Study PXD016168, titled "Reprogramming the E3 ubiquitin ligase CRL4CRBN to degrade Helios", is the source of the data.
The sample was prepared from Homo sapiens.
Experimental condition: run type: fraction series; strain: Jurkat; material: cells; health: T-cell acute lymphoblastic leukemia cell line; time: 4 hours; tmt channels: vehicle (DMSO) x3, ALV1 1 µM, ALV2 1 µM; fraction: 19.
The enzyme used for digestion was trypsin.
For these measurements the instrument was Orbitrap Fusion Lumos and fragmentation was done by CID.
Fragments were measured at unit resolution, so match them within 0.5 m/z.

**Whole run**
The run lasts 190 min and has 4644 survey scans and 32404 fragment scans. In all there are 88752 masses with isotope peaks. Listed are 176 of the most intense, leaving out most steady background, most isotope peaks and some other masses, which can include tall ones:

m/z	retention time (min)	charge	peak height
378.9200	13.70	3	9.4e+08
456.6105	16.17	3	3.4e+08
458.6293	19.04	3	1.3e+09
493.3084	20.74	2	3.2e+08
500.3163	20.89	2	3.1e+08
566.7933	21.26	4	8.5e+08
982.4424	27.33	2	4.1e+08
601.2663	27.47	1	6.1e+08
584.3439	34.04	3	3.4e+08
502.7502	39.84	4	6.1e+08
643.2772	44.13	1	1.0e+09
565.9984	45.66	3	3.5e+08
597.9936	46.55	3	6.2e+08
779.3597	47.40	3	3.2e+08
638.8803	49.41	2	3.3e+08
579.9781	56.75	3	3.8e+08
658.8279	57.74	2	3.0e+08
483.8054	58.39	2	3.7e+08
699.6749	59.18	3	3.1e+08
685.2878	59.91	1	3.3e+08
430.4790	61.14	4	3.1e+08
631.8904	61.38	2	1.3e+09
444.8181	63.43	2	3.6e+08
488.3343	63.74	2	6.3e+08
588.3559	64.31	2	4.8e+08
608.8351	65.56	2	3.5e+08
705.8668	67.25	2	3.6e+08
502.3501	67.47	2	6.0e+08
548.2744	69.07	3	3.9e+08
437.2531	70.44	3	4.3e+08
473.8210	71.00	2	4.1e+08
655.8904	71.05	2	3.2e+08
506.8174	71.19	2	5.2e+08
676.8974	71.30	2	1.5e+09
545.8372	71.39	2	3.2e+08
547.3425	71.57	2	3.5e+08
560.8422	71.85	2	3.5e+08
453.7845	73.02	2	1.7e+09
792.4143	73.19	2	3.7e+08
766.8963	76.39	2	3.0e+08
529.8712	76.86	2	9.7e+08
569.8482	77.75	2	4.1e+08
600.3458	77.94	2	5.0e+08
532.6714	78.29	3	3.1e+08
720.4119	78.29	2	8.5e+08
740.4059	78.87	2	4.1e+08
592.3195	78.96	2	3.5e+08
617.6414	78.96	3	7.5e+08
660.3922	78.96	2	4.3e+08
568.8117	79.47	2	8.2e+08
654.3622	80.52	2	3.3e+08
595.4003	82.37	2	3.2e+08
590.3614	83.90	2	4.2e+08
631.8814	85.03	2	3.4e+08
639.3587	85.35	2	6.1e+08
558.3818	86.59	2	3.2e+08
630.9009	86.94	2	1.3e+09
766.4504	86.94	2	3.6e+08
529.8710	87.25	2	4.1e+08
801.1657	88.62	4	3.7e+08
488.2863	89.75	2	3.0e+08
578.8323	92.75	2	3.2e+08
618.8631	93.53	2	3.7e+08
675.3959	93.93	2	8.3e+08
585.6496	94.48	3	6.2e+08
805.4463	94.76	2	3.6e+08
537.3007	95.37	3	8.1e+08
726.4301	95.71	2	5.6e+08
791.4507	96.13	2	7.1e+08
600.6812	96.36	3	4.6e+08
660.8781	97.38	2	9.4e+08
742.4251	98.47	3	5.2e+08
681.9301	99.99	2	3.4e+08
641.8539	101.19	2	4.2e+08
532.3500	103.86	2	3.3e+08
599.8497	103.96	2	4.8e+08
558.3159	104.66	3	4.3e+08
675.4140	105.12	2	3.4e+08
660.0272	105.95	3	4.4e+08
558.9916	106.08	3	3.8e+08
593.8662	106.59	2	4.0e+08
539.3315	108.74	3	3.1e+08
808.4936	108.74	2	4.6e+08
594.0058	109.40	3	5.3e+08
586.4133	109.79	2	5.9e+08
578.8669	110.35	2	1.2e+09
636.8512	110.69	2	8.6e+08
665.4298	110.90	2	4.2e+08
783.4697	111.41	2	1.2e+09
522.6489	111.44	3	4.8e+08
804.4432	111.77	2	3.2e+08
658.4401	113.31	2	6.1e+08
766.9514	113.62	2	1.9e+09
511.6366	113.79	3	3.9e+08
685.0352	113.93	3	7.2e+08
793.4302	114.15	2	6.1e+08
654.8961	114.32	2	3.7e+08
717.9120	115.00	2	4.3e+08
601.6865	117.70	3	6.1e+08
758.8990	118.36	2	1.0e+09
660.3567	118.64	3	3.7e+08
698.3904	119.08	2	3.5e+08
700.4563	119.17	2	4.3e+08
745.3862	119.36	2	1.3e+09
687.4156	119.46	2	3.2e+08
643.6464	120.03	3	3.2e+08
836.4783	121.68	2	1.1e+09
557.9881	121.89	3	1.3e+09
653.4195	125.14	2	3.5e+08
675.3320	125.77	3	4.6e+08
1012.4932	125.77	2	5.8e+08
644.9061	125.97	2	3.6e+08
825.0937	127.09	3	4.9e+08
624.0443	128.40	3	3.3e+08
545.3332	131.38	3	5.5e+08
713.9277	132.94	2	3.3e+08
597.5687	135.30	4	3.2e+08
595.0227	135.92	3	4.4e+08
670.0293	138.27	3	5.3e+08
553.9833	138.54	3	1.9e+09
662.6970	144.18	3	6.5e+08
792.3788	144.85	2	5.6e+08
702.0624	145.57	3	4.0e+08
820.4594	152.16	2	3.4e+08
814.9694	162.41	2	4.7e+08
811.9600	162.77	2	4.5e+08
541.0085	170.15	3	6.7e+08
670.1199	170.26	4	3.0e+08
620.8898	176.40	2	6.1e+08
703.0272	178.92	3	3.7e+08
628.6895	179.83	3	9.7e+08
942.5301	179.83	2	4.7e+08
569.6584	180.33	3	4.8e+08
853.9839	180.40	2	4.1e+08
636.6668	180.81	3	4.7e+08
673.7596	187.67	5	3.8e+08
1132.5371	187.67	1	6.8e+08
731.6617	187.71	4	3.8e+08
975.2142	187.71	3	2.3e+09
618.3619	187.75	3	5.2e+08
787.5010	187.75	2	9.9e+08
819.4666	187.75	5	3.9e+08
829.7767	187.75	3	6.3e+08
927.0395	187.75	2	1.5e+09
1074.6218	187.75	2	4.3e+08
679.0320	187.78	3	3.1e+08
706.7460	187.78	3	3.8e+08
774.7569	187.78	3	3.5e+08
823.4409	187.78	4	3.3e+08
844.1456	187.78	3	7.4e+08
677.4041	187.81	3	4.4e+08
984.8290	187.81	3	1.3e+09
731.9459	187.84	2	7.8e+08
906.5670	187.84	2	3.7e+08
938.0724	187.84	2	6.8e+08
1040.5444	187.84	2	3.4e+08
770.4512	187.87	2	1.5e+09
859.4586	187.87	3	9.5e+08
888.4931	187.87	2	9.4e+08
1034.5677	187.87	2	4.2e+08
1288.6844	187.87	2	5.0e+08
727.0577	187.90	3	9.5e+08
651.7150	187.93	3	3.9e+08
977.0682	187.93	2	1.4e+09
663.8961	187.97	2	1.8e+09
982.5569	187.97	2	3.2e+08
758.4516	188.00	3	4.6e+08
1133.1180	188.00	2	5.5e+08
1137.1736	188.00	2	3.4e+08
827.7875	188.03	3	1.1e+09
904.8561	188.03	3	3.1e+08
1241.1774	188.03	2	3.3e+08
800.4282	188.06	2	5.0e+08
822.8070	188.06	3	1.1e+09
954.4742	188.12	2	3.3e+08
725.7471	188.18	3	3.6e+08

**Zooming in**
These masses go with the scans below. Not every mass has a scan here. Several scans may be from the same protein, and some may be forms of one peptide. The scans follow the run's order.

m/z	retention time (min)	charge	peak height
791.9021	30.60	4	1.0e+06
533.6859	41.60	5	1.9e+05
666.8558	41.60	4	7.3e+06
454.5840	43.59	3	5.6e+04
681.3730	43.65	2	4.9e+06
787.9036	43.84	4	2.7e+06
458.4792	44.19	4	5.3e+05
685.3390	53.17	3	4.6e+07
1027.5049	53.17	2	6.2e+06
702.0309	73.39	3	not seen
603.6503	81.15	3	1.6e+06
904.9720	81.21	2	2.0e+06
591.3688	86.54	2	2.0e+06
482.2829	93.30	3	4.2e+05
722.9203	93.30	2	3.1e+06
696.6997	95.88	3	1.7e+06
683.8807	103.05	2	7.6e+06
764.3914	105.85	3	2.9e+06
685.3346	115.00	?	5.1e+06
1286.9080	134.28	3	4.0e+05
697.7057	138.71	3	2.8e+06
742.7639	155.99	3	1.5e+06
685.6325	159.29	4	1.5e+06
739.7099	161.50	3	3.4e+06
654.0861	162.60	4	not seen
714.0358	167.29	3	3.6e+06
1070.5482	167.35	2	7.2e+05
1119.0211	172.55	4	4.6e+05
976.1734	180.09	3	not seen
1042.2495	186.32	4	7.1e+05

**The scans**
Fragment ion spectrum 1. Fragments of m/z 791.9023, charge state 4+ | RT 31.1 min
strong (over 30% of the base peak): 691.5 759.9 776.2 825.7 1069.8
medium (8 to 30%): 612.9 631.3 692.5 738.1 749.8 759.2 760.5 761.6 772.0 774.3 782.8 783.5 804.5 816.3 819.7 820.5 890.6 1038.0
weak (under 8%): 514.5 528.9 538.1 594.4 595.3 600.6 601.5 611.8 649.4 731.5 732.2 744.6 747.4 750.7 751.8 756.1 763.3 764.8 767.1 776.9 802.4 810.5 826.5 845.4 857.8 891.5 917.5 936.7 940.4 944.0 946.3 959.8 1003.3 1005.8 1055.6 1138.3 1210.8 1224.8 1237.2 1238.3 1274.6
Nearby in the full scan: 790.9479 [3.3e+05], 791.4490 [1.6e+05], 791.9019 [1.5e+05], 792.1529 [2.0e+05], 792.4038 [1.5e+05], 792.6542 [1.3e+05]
Peptide: [TMT6plex]-QGPAM[Oxidation]DGTAAEPRPGAGSLQHAQPPPQPR (0.90)
Explained peaks: 594.4: y5, 631.3: y18(3+), 691.5: y6, 692.5: y6 13C, 759.2: b21(3+), 774.3: y23(3+), 782.8: b22(3+), 819.7: y7 or y16(2+), 825.7: b23(3+), 845.4: b6, 890.6: y8, 891.5: y8 13C, 946.3: y18(2+), 1005.8: b19(2+), 1069.8: b20(2+), 1138.3: b21(2+), 1274.6: b11

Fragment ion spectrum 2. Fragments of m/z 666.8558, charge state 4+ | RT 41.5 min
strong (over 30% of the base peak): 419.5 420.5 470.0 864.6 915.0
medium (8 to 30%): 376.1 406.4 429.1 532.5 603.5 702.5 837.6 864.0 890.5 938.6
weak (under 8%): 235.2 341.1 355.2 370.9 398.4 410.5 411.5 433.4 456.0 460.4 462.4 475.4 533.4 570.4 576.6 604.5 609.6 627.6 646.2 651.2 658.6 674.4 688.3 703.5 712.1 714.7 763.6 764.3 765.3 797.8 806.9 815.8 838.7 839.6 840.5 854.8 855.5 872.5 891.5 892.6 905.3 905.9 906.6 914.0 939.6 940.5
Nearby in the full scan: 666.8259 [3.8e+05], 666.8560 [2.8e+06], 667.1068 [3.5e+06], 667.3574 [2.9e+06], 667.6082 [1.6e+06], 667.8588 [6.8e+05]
Peptide: [TMT6plex]-TENQHVPTTSSSLTDPHAGVK[TMT6plex] (0.99)
Explained peaks: 370.9: y5(2+), 419.5: y6(2+), 470.0: b6(2+), 532.5: y3, 533.4: y3 13C, 603.5: y4, 604.5: y4 13C, 702.5: b4, 703.5: b4 13C, 714.7: y12(2+), 837.6: y6, 838.7: y6 13C, 864.0: y15(2+), 938.6: b6, 939.6: b6 13C

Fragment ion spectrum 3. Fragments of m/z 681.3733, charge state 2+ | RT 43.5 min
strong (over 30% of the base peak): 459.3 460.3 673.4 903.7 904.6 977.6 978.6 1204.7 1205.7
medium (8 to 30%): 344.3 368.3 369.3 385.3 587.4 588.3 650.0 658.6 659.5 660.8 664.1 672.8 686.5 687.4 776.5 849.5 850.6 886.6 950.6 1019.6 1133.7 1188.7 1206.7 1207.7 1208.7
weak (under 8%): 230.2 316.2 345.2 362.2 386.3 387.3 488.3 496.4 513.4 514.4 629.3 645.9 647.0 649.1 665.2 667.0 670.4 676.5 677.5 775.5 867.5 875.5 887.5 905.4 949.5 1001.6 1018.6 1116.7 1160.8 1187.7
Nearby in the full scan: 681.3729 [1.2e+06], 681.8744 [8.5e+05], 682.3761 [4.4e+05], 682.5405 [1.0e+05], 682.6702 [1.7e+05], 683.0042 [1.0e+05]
Peptide: [TMT6plex]-NDQVYQPLR (0.99)
Explained peaks: 316.2: a1, 344.3: b1, 368.3: y3-NH3, 385.3: y3, 459.3: b2, 460.3: b2 13C, 496.4: y4-NH3, 513.4: y4, 587.4: b3, 676.5: y5, 686.5: b4, 775.5: y6, 849.5: b5, 886.6: y7-NH3, 903.7: y7, 949.5: a6, 977.6: b6, 1001.6: y8-NH3, 1018.6: y8, 1187.7: b8

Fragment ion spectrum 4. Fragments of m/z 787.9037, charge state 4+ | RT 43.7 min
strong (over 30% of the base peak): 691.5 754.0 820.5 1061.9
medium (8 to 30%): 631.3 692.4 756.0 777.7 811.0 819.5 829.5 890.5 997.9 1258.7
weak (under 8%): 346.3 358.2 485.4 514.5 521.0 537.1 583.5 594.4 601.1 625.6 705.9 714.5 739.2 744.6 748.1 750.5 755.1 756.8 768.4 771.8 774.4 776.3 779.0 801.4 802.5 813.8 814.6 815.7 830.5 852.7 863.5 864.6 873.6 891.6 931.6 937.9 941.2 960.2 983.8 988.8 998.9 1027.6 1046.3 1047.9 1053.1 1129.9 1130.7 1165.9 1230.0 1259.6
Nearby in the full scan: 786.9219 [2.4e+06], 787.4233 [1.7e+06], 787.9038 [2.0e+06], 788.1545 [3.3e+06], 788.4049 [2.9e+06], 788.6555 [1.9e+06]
Relative to scan 1, this peptide measures about 15.99 Da lighter. Recurring here: scan 1's y5, y6, y8 and y18(3+). Moved by the same mass, divided by the ion's charge: that scan's b6 to 829.5, b11 to 1258.7, b19(2+) to 997.9, b20(2+) to 1061.9, b21(3+) to 754.0.
Peptide: [TMT6plex]-QGPAMDGTAAEPRPGAGSLQHAQPPPQPR (0.99)
Explained peaks: 346.3: y6(2+), 583.5: b4, 594.4: y5, 631.3: y18(3+), 691.5: y6, 692.4: y6 13C, 714.5: b5, 754.0: b21(3+), 777.7: b22(3+), 802.5: y7-NH3, 819.5: y7, 820.5: b23(3+), 829.5: b6, 830.5: b6 13C, 890.5: y8, 891.6: y8 13C, 941.2: b18(2+), 997.9: b19(2+), 1027.6: y9, 1046.3: y20(2+), 1061.9: b20(2+), 1258.7: b11, 1259.6: b11 13C

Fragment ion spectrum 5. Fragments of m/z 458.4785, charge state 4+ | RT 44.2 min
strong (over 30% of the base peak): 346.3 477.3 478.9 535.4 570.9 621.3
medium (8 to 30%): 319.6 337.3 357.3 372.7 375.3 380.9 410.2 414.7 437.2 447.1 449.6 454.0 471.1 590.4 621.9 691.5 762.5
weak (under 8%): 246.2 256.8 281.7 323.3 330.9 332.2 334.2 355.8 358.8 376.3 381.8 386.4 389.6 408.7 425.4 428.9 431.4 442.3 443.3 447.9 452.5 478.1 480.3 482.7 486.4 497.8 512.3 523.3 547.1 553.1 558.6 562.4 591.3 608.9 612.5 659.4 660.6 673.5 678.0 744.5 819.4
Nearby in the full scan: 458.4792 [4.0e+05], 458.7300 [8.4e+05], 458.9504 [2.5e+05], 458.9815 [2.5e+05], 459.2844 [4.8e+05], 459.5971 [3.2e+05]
Peptide: [TMT6plex]-SC[Carbamidomethyl]LTAIHC[Carbamidomethyl]FHEAR (0.99)
Explained peaks: 246.2: y2, 319.6: y7(3+), 346.3: b4(2+), 357.3: y3-H2O or y8(3+), 375.3: y3, 380.9: y9(3+), 410.2: y6(2+), 414.7: y10(3+), 454.0: parent-H2O(4+), 477.3: b2, 478.1: b2 13C, 478.9: y7(2+), 512.3: y4, 535.4: y8(2+), 570.9: y9(2+), 590.4: b3, 591.3: b3 13C, 621.3: y10(2+), 659.4: y5, 673.5: b4-H2O, 678.0: y11(2+), 691.5: b4, 762.5: b5, 819.4: y6

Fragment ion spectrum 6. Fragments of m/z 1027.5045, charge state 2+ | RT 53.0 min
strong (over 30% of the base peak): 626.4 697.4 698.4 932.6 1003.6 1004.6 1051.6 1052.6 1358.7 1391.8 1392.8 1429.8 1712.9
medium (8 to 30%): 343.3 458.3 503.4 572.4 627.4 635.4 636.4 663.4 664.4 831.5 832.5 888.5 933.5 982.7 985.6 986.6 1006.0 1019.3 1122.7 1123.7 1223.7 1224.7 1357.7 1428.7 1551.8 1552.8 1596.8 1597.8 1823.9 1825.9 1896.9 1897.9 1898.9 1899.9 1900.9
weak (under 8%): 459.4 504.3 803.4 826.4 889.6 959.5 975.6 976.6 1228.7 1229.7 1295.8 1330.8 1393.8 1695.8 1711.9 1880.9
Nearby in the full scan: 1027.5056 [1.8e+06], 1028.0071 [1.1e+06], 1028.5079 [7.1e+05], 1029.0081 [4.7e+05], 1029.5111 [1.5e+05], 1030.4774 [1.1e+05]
Peptide: [TMT6plex]-LC[Carbamidomethyl]C[Carbamidomethyl]PATAPQEAPAPEGR (0.99)
Explained peaks: 343.3: b1, 458.3: y4, 459.4: y4 13C, 503.4: b2, 504.3: b2 13C, 626.4: y6, 627.4: y6 13C, 635.4: a3, 663.4: b3, 664.4: b3 13C, 697.4: y7, 698.4: y7 13C, 803.4: a5, 826.4: y8, 831.5: b5, 832.5: b5 13C, 932.6: b6, 933.5: b6 13C, 975.6: a7, 985.6: b7-H2O, 986.6: b7-H2O 13C, 1003.6: b7, 1051.6: y10, 1122.7: y11, 1223.7: y12, 1228.7: b9, 1357.7: b10, 1391.8: y14, 1428.7: b11, 1551.8: y15, 1596.8: b13, 1711.9: y16

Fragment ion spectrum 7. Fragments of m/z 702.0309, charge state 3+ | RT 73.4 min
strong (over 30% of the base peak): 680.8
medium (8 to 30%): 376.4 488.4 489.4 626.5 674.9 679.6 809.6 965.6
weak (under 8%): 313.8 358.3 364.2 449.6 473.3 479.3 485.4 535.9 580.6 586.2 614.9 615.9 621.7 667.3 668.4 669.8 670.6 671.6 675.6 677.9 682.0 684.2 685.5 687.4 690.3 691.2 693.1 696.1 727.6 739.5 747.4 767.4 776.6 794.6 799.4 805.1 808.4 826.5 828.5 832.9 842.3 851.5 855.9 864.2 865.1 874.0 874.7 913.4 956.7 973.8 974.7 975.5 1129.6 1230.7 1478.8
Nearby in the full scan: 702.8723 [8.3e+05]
Peptide: [TMT6plex]-QAM[Oxidation]YSSTDTFTHLK[TMT6plex] (0.99)
Explained peaks: 313.8: y3(2+), 376.4: y1, 488.4: y6(2+), 489.4: y2, 615.9: b9(2+), 626.5: y3, 727.6: y4, 739.5: b4, 809.6: b5-NH3, 826.5: b5, 874.0: y13(2+), 874.7: y5, 1129.6: b8, 1230.7: b9, 1478.8: b11

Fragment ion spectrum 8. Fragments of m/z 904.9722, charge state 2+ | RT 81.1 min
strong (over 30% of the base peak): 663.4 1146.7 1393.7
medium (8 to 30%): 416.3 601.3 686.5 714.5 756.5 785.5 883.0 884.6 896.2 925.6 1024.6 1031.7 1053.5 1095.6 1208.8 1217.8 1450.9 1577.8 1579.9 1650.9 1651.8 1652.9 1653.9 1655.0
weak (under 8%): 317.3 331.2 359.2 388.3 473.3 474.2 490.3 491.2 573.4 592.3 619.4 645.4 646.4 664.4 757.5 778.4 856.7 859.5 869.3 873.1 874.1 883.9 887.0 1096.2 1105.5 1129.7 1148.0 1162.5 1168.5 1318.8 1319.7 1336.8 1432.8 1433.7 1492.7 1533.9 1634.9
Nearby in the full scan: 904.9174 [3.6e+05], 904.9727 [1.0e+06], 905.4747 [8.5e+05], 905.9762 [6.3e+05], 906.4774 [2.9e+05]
Peptide: [TMT6plex]-EGGQIAVFDATNTTR (0.99)
Explained peaks: 331.2: a1, 388.3: a2, 416.3: b2, 573.4: a4, 592.3: y5, 601.3: b4, 645.4: y6-H2O, 663.4: y6, 664.4: y6 13C, 686.5: a5, 714.5: b5, 778.4: y7, 785.5: b6, 856.7: a7, 884.6: b7, 896.2: parent-H2O(2+), 925.6: y8, 1024.6: y9, 1031.7: b8, 1095.6: y10, 1129.7: b9-NH3, 1146.7: b9, 1208.8: y11, 1217.8: b10, 1336.8: y12, 1393.7: y13, 1450.9: y14, 1533.9: b13, 1634.9: b14

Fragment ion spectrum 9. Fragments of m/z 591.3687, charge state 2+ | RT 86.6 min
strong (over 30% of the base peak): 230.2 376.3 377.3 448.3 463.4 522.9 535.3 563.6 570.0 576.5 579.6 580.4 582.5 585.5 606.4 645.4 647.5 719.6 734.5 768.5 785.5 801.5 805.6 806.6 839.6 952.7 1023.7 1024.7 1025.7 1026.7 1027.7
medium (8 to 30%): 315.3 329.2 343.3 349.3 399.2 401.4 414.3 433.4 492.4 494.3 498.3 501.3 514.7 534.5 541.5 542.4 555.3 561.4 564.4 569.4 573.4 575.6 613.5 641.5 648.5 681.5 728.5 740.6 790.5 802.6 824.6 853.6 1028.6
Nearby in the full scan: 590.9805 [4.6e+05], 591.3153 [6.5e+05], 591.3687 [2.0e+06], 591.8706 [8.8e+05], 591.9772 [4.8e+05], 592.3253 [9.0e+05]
Peptide: [TMT6plex]-FASALSK[TMT6plex] (0.95)
Explained peaks: 349.3: a1, 376.3: y1, 377.3: b1, 448.3: b2, 463.4: y2, 535.3: b3, 576.5: y3, 582.5: parent-H2O(2+), 606.4: b4, 647.5: y4, 648.5: y4 13C, 719.6: b5, 734.5: y5, 805.6: y6

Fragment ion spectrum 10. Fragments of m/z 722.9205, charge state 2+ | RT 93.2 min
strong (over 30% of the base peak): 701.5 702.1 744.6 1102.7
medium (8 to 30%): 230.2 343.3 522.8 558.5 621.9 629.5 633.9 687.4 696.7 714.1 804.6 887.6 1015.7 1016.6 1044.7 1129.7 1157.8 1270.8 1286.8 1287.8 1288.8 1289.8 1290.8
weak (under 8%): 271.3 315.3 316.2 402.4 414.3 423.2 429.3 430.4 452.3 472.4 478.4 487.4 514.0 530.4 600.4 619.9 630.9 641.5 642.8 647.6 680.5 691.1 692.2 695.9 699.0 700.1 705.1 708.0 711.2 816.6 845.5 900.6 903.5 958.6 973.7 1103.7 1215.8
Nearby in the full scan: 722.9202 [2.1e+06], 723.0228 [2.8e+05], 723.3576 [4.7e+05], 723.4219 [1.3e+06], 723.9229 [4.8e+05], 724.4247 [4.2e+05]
Peptide: [TMT6plex]-LSGAADTQALLR (0.99)
Explained peaks: 271.3: y2-NH3, 315.3: a1, 343.3: b1, 402.4: a2, 430.4: b2, 472.4: y4, 487.4: b3, 530.4: a4, 558.5: b4, 600.4: y5, 629.5: b5, 701.5: y6, 714.1: parent-H2O(2+), 744.6: b6, 816.6: y7, 845.5: b7, 887.6: y8, 958.6: y9, 973.7: b8, 1015.7: y10, 1044.7: b9, 1102.7: y11, 1103.7: y11 13C, 1129.7: a10, 1157.8: b10, 1270.8: b11

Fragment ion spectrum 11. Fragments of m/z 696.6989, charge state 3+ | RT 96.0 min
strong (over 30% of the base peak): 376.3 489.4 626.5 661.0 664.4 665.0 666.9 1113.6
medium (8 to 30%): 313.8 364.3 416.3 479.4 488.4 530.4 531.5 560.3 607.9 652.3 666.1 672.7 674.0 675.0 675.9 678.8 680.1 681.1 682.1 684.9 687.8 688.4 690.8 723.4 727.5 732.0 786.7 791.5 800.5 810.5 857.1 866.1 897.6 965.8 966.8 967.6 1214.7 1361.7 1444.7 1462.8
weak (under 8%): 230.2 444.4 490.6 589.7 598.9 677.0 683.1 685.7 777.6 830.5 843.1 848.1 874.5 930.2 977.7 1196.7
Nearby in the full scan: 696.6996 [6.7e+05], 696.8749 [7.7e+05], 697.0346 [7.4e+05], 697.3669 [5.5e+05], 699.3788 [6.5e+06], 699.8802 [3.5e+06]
Compared with scan 7, this peptide measures about 16.00 Da lighter. Recurring here: scan 7's y1, y2, y3, y3(2+), y4, y5 and y6(2+). Shifted by that mass, divided by the ion's charge: scan 7's b4 to 723.4, b5 to 810.5, b8 to 1113.6, b9 to 1214.7, b9(2+) to 607.9.
Peptide: [TMT6plex]-QAMYSSTDTFTHLK[TMT6plex] (0.99)
Explained peaks: 313.8: y3(2+), 364.3: y4(2+) or y7(3+), 376.3: y1, 488.4: y6(2+), 489.4: y2, 490.6: y2 13C, 560.3: b3, 598.9: b9-H2O(2+), 607.9: b9(2+), 626.5: y3, 690.8: parent-H2O(3+), 723.4: b4, 727.5: y4, 732.0: b11(2+), 791.5: b12-H2O(2+), 800.5: b12(2+), 810.5: b5, 830.5: y12(2+), 848.1: b13-H2O(2+), 857.1: b13(2+) or y13-H2O(2+), 866.1: y13(2+), 874.5: y5, 897.6: b6, 1113.6: b8, 1196.7: b9-H2O, 1214.7: b9, 1361.7: b10, 1444.7: b11-H2O, 1462.8: b11

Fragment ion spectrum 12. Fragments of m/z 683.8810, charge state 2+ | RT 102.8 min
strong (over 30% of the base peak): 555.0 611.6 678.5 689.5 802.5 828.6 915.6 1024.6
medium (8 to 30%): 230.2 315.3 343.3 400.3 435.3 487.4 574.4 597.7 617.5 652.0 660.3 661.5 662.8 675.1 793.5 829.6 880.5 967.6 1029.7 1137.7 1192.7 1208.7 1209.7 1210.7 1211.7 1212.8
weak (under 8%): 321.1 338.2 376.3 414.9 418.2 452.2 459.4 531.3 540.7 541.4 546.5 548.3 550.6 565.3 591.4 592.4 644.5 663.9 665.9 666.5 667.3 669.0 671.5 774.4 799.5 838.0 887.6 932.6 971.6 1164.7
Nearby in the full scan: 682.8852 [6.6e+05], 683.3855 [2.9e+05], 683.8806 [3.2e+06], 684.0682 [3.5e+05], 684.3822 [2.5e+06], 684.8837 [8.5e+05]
Peptide: [TMT6plex]-LGSSDILNYR (0.99)
Explained peaks: 315.3: a1, 321.1: y2-NH3, 338.2: y2, 343.3: b1, 400.3: b2, 435.3: y3-NH3, 452.2: y3, 459.4: a3, 487.4: b3, 546.5: a4, 548.3: y4-NH3, 565.3: y4, 574.4: b4, 661.5: y5-NH3 or a5, 671.5: b5-H2O, 675.1: parent-H2O(2+), 678.5: y5, 689.5: b5, 793.5: y6, 802.5: b6, 880.5: y7, 887.6: a7, 915.6: b7, 967.6: y8, 1024.6: y9, 1029.7: b8, 1164.7: a9, 1192.7: b9

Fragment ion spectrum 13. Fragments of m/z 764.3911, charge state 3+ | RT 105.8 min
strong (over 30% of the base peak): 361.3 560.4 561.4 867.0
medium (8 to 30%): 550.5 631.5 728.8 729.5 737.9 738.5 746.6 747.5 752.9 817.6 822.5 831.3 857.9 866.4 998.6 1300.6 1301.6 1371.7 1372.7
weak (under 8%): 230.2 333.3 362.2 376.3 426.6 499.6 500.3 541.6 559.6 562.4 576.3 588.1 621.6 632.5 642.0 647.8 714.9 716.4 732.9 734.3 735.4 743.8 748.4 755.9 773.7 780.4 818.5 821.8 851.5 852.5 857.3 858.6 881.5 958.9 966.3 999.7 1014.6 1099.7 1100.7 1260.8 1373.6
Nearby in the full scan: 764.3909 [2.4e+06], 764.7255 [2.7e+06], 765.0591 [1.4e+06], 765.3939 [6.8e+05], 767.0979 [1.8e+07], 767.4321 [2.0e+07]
Peptide: [TMT6plex]-MPPPQAFTC[Carbamidomethyl]NTADAPSK[TMT6plex] (0.99)
Explained peaks: 333.3: a1, 361.3: b1, 362.2: b1 13C, 376.3: y1, 550.5: b8(2+), 560.4: y3, 561.4: y3 13C, 631.5: y4, 632.5: y4 13C, 729.5: y5-NH3, 737.9: b11(2+), 746.6: y5, 747.5: y5 13C, 780.4: b5, 817.6: y6, 818.5: y6 13C, 831.3: b13(2+), 851.5: b6, 866.4: b14(2+), 998.6: b7, 999.7: b7 13C, 1014.6: y8-H2O, 1099.7: b8

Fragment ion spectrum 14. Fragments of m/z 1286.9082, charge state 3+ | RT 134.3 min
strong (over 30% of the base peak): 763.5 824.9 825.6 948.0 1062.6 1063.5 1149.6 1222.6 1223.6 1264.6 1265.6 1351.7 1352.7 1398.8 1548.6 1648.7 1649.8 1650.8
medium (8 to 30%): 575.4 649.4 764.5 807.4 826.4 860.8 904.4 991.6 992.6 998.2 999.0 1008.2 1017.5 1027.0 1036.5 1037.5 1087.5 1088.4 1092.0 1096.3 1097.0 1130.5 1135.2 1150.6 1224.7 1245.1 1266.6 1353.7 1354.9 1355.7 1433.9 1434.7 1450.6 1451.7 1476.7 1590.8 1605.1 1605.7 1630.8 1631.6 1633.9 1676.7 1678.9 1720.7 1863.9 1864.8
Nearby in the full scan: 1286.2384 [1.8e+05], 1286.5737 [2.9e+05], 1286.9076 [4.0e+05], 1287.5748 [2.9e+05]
Peptide: [TMT6plex]-NSAFNPMASDPNNSWTSSAPTVEGENDTMSNAQR at M+2 (0.95)
Explained peaks: 575.4: y5, 649.4: b4, 763.5: b5, 764.5: b5 13C, 807.4: y7, 824.9: y15(2+), 904.4: y17(2+) or y8-H2O, 991.6: b7, 998.2: y19(2+), 1036.5: y9, 1062.6: b8, 1063.5: b8 13C, 1096.3: b19-H2O(2+), 1149.6: b9, 1150.6: b9 13C, 1222.6: y11, 1223.6: y11 13C, 1264.6: b10, 1265.6: b10 13C, 1351.7: y12, 1354.9: y25(2+), 1433.9: y27(2+), 1450.6: y13, 1605.1: y30(2+), 1630.8: y15-H2O, 1631.6: y15-H2O 13C, 1648.7: y15, 1676.7: b14

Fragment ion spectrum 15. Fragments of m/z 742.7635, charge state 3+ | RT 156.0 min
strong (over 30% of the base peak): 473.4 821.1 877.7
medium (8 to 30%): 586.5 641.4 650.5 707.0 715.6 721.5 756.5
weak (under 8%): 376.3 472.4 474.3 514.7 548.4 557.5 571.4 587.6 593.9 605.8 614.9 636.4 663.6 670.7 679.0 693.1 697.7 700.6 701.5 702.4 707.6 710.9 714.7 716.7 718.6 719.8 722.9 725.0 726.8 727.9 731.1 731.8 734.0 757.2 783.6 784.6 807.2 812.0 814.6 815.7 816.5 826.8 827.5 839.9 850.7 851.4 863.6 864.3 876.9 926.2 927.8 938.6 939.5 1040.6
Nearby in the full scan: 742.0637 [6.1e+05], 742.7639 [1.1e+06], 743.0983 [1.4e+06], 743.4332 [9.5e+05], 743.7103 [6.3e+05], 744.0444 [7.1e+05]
Peptide: [TMT6plex]-TSHLSDTGISALVEIPK[TMT6plex] (0.99)
Explained peaks: 376.3: y1, 473.4: y2, 474.3: y2 13C, 571.4: b9(2+), 586.5: y3, 587.6: y3 13C, 641.4: b11-H2O(2+), 650.5: b4-H2O or b11(2+), 707.0: b12(2+), 715.6: y4, 716.7: y4 13C, 756.5: b13(2+), 814.6: y5, 815.7: y5 13C, 821.1: b14(2+), 877.7: b15(2+), 927.8: y6

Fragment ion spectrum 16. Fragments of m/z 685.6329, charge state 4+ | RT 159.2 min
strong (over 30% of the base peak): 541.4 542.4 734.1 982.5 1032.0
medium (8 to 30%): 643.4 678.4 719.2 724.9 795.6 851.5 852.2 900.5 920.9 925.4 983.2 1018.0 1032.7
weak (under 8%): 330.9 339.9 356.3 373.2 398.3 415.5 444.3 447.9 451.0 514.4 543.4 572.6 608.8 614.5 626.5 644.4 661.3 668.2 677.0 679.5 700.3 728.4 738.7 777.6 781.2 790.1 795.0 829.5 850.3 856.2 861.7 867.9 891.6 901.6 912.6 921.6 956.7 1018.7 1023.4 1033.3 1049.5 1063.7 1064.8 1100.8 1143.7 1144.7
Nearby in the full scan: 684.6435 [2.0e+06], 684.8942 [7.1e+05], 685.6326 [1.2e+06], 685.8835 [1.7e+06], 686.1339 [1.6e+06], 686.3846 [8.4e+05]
Peptide: [TMT6plex]-GNLEWAPPRPQIIFNVHPAPTR (0.99)
Explained peaks: 444.3: y4, 514.4: b3, 541.4: y5, 542.4: y5 13C, 643.4: b4, 644.4: b4 13C, 678.4: y6, 679.5: y6 13C, 734.1: b17(3+), 777.6: y7, 795.0: b12(2+), 829.5: b5, 851.5: b13(2+), 891.6: y8, 900.5: b6, 901.6: b6 13C, 920.9: y16(2+), 925.4: b14(2+), 982.5: b15(2+), 1032.0: b16(2+)

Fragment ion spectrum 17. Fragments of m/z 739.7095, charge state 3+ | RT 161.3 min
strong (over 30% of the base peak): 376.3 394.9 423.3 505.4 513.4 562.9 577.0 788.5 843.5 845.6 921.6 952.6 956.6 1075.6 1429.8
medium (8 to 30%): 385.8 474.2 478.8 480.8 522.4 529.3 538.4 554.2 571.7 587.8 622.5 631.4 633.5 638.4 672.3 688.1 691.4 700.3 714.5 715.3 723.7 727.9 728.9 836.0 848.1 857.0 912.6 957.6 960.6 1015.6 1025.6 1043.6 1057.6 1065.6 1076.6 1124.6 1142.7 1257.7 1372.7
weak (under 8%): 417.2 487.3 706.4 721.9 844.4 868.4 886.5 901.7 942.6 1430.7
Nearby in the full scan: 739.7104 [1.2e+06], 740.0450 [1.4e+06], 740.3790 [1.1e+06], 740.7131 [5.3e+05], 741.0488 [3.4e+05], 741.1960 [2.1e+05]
Peptide: [TMT6plex]-ASYYEISVDDGPWEK[TMT6plex] (0.99)
Explained peaks: 376.3: y1, 394.9: y4(2+), 423.3: y5(2+), 480.8: y6(2+), 487.3: y2-H2O, 505.4: y2, 513.4: b7-H2O(2+), 522.4: b7(2+), 529.3: y7-H2O(2+), 538.4: y7(2+), 562.9: b8-H2O(2+), 587.8: y8(2+), 622.5: y9-H2O(2+), 631.4: y9(2+), 688.1: y10(2+), 691.4: y3, 706.4: b11-H2O(2+), 714.5: b4, 715.3: b11(2+), 788.5: y4, 843.5: b5, 844.4: b5 13C, 845.6: y5, 848.1: b13-H2O(2+), 857.0: b13(2+), 912.6: b14-H2O(2+), 921.6: b14(2+), 942.6: y6-H2O, 956.6: b6, 957.6: b6 13C, 960.6: y6, 1025.6: b7-H2O, 1043.6: b7, 1057.6: y7-H2O, 1075.6: y7, 1076.6: y7 13C, 1124.6: b8-H2O, 1142.7: b8, 1257.7: b9, 1372.7: b10, 1429.8: b11, 1430.7: b11 13C

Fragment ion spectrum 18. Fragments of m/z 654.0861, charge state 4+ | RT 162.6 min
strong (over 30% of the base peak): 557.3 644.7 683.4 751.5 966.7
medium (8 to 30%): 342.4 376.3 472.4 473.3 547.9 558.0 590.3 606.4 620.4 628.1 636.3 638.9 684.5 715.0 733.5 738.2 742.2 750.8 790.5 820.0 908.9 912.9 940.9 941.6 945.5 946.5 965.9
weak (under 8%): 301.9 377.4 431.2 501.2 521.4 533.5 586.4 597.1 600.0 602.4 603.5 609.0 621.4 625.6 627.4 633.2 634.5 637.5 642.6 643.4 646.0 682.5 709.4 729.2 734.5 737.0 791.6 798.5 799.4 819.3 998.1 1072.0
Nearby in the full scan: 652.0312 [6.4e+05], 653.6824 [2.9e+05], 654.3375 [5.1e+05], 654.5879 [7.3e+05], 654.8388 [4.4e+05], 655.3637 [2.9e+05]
Peptide: [TMT6plex]-GFSVIGWYHSHPAFDPNPSLR (0.99)
Explained peaks: 342.4: y6(2+), 472.4: y4, 473.3: y4 13C, 521.4: b3, 557.3: y10(2+), 586.4: y5, 602.4: b4-H2O, 606.4: b14(3+), 620.4: b4, 621.4: b4 13C, 638.9: b9(2+), 644.7: b15(3+), 682.5: b10(2+), 683.4: y6, 684.5: y6 13C, 715.0: b17(3+), 733.5: b5, 734.5: b5 13C, 738.2: y13(2+), 750.8: b11(2+), 790.5: b6, 791.6: b6 13C, 798.5: y7, 819.3: y14(2+), 908.9: b14(2+), 912.9: y15(2+), 940.9: y16(2+), 945.5: y8, 946.5: y8 13C, 965.9: b15(2+)

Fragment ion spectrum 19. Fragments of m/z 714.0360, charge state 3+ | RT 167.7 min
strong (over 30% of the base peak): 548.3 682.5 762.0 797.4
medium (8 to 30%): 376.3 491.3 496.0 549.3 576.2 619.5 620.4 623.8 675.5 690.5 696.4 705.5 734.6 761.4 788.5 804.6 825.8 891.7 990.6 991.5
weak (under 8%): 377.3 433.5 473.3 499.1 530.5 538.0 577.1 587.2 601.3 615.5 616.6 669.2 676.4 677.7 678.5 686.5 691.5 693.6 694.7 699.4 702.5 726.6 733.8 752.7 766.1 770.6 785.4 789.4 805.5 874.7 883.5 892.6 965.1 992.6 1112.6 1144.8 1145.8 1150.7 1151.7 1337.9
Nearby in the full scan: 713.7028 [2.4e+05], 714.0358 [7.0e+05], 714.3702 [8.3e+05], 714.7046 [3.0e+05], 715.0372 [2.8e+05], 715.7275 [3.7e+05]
Peptide: [TMT6plex]-GTGGIFEVC[Carbamidomethyl]WNAAGDK[TMT6plex] (0.99)
Explained peaks: 376.3: y1, 377.3: y1 13C, 491.3: y2, 496.0: b8(2+) or y7(2+), 530.5: y3-H2O, 548.3: y3, 549.3: y3 13C, 576.2: b9(2+) or y8(2+), 601.3: y4-H2O, 615.5: b5, 616.6: b5 13C, 619.5: y4, 620.4: y4 13C, 690.5: y5, 761.4: b12(2+), 804.6: y6, 805.5: y6 13C, 825.8: b14(2+), 891.7: b7, 892.6: b7 13C, 990.6: y7 or b8

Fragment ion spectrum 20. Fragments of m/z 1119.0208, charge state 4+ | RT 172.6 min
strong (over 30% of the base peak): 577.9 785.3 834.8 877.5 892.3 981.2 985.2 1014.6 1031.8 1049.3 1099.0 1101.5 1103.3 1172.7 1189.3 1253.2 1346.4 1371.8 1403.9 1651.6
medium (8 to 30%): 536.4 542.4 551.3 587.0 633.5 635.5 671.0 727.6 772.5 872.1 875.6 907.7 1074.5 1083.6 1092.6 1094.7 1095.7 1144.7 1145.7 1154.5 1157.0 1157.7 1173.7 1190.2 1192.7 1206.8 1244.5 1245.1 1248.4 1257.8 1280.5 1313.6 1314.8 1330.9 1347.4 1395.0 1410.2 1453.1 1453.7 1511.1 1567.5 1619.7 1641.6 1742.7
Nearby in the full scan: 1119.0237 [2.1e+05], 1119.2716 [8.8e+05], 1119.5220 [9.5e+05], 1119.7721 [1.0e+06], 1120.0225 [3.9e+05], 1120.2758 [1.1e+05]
Peptide: [TMT6plex]-QQFPFHSAPALDVDWQSNNTFASC[Carbamidomethyl]STDM[Oxidation]C[Carbamidomethyl]IHVC[Carbamidomethyl]K[TMT6plex] (0.99)
Explained peaks: 536.4: y2, 551.3: b7(2+), 587.0: b8(2+), 633.5: b3, 635.5: y3 or b9(2+), 671.0: b10(2+), 727.6: b11(2+), 772.5: y4, 785.3: b12(2+), 834.8: b13(2+), 872.1: y12(2+), 877.5: b5, 892.3: b14(2+), 907.7: y13(2+), 981.2: y14(2+), 985.2: b15(2+), 1014.6: b6, 1031.8: y15(2+), 1049.3: b16(2+), 1083.6: b7-H2O or b17-H2O(2+), 1092.6: b17(2+), 1101.5: y26(3+), 1144.7: a8, 1145.7: y17(2+), 1172.7: b8, 1173.7: b8 13C, 1189.3: y18(2+), 1192.7: y7, 1206.8: b19(2+), 1253.2: y19(2+), 1280.5: b31(3+), 1313.6: b32(3+), 1330.9: b21(2+), 1346.4: y20(2+), 1403.9: y21(2+), 1410.2: b23(2+), 1453.1: y22(2+), 1511.1: y23(2+), 1567.5: y24(2+), 1641.6: b27(2+), 1651.6: y26(2+), 1742.7: y12

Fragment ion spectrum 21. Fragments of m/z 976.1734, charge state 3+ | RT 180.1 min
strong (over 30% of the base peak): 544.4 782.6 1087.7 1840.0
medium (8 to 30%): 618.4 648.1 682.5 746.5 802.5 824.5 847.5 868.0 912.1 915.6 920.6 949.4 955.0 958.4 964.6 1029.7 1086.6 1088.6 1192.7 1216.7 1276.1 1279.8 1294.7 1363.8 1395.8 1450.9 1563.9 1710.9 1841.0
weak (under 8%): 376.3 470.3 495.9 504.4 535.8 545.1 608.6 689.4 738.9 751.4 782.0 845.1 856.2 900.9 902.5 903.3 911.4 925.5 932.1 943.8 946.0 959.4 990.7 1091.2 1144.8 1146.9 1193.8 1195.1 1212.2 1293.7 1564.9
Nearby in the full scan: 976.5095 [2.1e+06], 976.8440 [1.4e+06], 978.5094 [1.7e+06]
Peptide: [TMT6plex]-LGSSDILNYSGNLM[Oxidation]EPPFQNQK[TMT6plex] (0.99)
Explained peaks: 376.3: y1, 495.9: y6(2+), 504.4: y2, 544.4: y7(2+), 618.4: y3, 682.5: y9(2+), 689.4: b5, 738.9: y10(2+), 746.5: y4, 782.6: b13(2+), 802.5: b6, 824.5: y12(2+), 856.2: b14(2+), 868.0: y13(2+), 915.6: b7, 920.6: b15(2+), 949.4: y14(2+), 990.7: y6, 1029.7: b8, 1087.7: y7, 1088.6: y7 13C, 1091.2: b18(2+), 1192.7: b9, 1193.8: b9 13C, 1216.7: y8, 1276.1: b21(2+), 1279.8: b10, 1363.8: y9, 1450.9: b12, 1563.9: b13, 1564.9: b13 13C, 1710.9: b14, 1840.0: b15, 1841.0: b15 13C

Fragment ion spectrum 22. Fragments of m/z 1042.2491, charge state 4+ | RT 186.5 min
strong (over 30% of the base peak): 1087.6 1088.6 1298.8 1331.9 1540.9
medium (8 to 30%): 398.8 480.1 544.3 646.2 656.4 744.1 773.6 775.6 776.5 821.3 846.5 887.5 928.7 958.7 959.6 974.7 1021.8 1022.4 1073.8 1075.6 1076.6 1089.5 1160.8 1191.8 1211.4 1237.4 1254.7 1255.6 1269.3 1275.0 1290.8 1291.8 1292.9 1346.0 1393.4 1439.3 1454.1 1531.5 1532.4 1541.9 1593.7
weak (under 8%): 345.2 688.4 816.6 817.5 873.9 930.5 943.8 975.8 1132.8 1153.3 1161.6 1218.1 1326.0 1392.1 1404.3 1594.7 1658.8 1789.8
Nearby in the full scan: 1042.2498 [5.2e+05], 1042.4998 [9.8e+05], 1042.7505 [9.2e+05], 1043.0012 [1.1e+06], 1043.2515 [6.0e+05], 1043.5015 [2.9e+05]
Peptide: [TMT6plex]-VVEVC[Carbamidomethyl]AAEPC[Carbamidomethyl]NSLSTGLQC[Carbamidomethyl]EMDPVSQTQASETLAVR (0.90)
Explained peaks: 345.2: y3, 480.1: b7(2+), 646.2: y12(2+), 656.4: b4, 688.4: y6, 744.1: y14(2+), 773.6: b12(2+), 775.6: y7, 776.5: y7 13C, 816.6: b5, 846.5: y8, 887.5: b6, 930.5: a7, 958.7: b7, 959.6: b7 13C, 974.7: y9, 975.8: y9 13C, 1075.6: y10 or y19(2+), 1087.6: b8, 1088.6: b8 13C, 1153.3: b19(2+), 1160.8: y21(2+), 1211.4: y22(2+), 1254.7: y23(2+), 1290.8: y12, 1331.9: b22-H2O(2+), 1531.5: y28-H2O(2+), 1658.8: b13

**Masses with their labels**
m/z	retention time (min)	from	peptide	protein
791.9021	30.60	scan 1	[TMT6plex]-QGPAM[Oxidation]DGTAAEPRPGAGSLQHAQPPPQPR	PDPK1 (or a close relative)
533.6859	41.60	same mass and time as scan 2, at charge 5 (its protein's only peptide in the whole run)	[TMT6plex]-TENQHVPTTSSSLTDPHAGVK[TMT6plex]	CDK13 (rests on one peptide)
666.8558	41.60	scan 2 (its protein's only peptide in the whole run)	[TMT6plex]-TENQHVPTTSSSLTDPHAGVK[TMT6plex]	CDK13 (rests on one peptide)
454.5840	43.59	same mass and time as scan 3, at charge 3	[TMT6plex]-NDQVYQPLR	CD3D
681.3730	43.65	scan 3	[TMT6plex]-NDQVYQPLR	CD3D
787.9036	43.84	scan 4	[TMT6plex]-QGPAMDGTAAEPRPGAGSLQHAQPPPQPR	PDPK1 (or a close relative)
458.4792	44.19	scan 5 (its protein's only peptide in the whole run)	[TMT6plex]-SC[Carbamidomethyl]LTAIHC[Carbamidomethyl]FHEAR	TROAP (rests on one peptide)
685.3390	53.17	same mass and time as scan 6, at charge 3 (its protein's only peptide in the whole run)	[TMT6plex]-LC[Carbamidomethyl]C[Carbamidomethyl]PATAPQEAPAPEGR	ZNF428 (rests on one peptide)
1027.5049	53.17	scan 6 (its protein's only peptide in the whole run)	[TMT6plex]-LC[Carbamidomethyl]C[Carbamidomethyl]PATAPQEAPAPEGR	ZNF428 (rests on one peptide)
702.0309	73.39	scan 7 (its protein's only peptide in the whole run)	[TMT6plex]-QAM[Oxidation]YSSTDTFTHLK[TMT6plex]	KMT2C (rests on one peptide)
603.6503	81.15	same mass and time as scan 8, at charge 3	[TMT6plex]-EGGQIAVFDATNTTR	PFKFB3
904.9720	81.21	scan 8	[TMT6plex]-EGGQIAVFDATNTTR	PFKFB3
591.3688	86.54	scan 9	[TMT6plex]-FASALSK[TMT6plex]	PFKFB3
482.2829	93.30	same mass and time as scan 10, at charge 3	[TMT6plex]-LSGAADTQALLR	CD3D
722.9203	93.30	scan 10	[TMT6plex]-LSGAADTQALLR	CD3D
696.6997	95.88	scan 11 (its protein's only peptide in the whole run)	[TMT6plex]-QAMYSSTDTFTHLK[TMT6plex]	KMT2C (rests on one peptide)
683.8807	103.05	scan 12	[TMT6plex]-LGSSDILNYR	a variant or close relative of TXNDC9
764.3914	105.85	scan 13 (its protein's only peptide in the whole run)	[TMT6plex]-MPPPQAFTC[Carbamidomethyl]NTADAPSK[TMT6plex]	RHOT1 (rests on one peptide)
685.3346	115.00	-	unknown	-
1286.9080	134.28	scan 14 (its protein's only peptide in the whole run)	[TMT6plex]-NSAFNPMASDPNNSWTSSAPTVEGENDTMSNAQR at M+2	KMT2C (rests on one peptide)
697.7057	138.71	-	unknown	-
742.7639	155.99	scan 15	[TMT6plex]-TSHLSDTGISALVEIPK[TMT6plex]	WDR41
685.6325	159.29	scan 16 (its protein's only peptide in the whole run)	[TMT6plex]-GNLEWAPPRPQIIFNVHPAPTR	RUBCN (rests on one peptide)
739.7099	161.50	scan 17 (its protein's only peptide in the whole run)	[TMT6plex]-ASYYEISVDDGPWEK[TMT6plex]	NADK2 (rests on one peptide)
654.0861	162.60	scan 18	[TMT6plex]-GFSVIGWYHSHPAFDPNPSLR	MYSM1
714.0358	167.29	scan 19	[TMT6plex]-GTGGIFEVC[Carbamidomethyl]WNAAGDK[TMT6plex]	TBL1XR1
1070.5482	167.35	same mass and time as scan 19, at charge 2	[TMT6plex]-GTGGIFEVC[Carbamidomethyl]WNAAGDK[TMT6plex]	TBL1XR1
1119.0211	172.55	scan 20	[TMT6plex]-QQFPFHSAPALDVDWQSNNTFASC[Carbamidomethyl]STDM[Oxidation]C[Carbamidomethyl]IHVC[Carbamidomethyl]K[TMT6plex]	TBL1XR1
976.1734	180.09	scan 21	[TMT6plex]-LGSSDILNYSGNLM[Oxidation]EPPFQNQK[TMT6plex]	TXNDC9
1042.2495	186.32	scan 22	[TMT6plex]-VVEVC[Carbamidomethyl]AAEPC[Carbamidomethyl]NSLSTGLQC[Carbamidomethyl]EMDPVSQTQASETLAVR	MYSM1

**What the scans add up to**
- Scans 3 and 10: 2 peptides of T-cell surface glycoprotein CD3 delta chain (CD3D, P04234). These scans cover residues 133-153 of its 171 residues.
- Scans 7, 11 and 14: 2 peptides of Histone-lysine N-methyltransferase 2C (KMT2C, Q8NEZ4). These scans cover residues 1601-1634 and 3876-3889 of its 4911 residues.
- Scans 8 and 9: 2 peptides of 6-phosphofructo-2-kinase/fructose-2,6-bisphosphatase 3 (PFKFB3, Q16875). These scans cover residues 117-131 and 278-284 of its 520 residues.
- Scans 12 and 21: 2 peptides of Thioredoxin domain-containing protein 9 (TXNDC9, O14530) or of its close relatives.
- Scans 18 and 22: 2 peptides of Deubiquitinase MYSM1 (MYSM1, Q5VVJ2). These scans cover residues 612-668 of its 828 residues.
- Scans 19 and 20: 2 peptides of F-box-like/WD repeat-containing protein TBL1XR1 (TBL1XR1, Q9BZK7). These scans cover residues 302-335 and 482-497 of its 514 residues.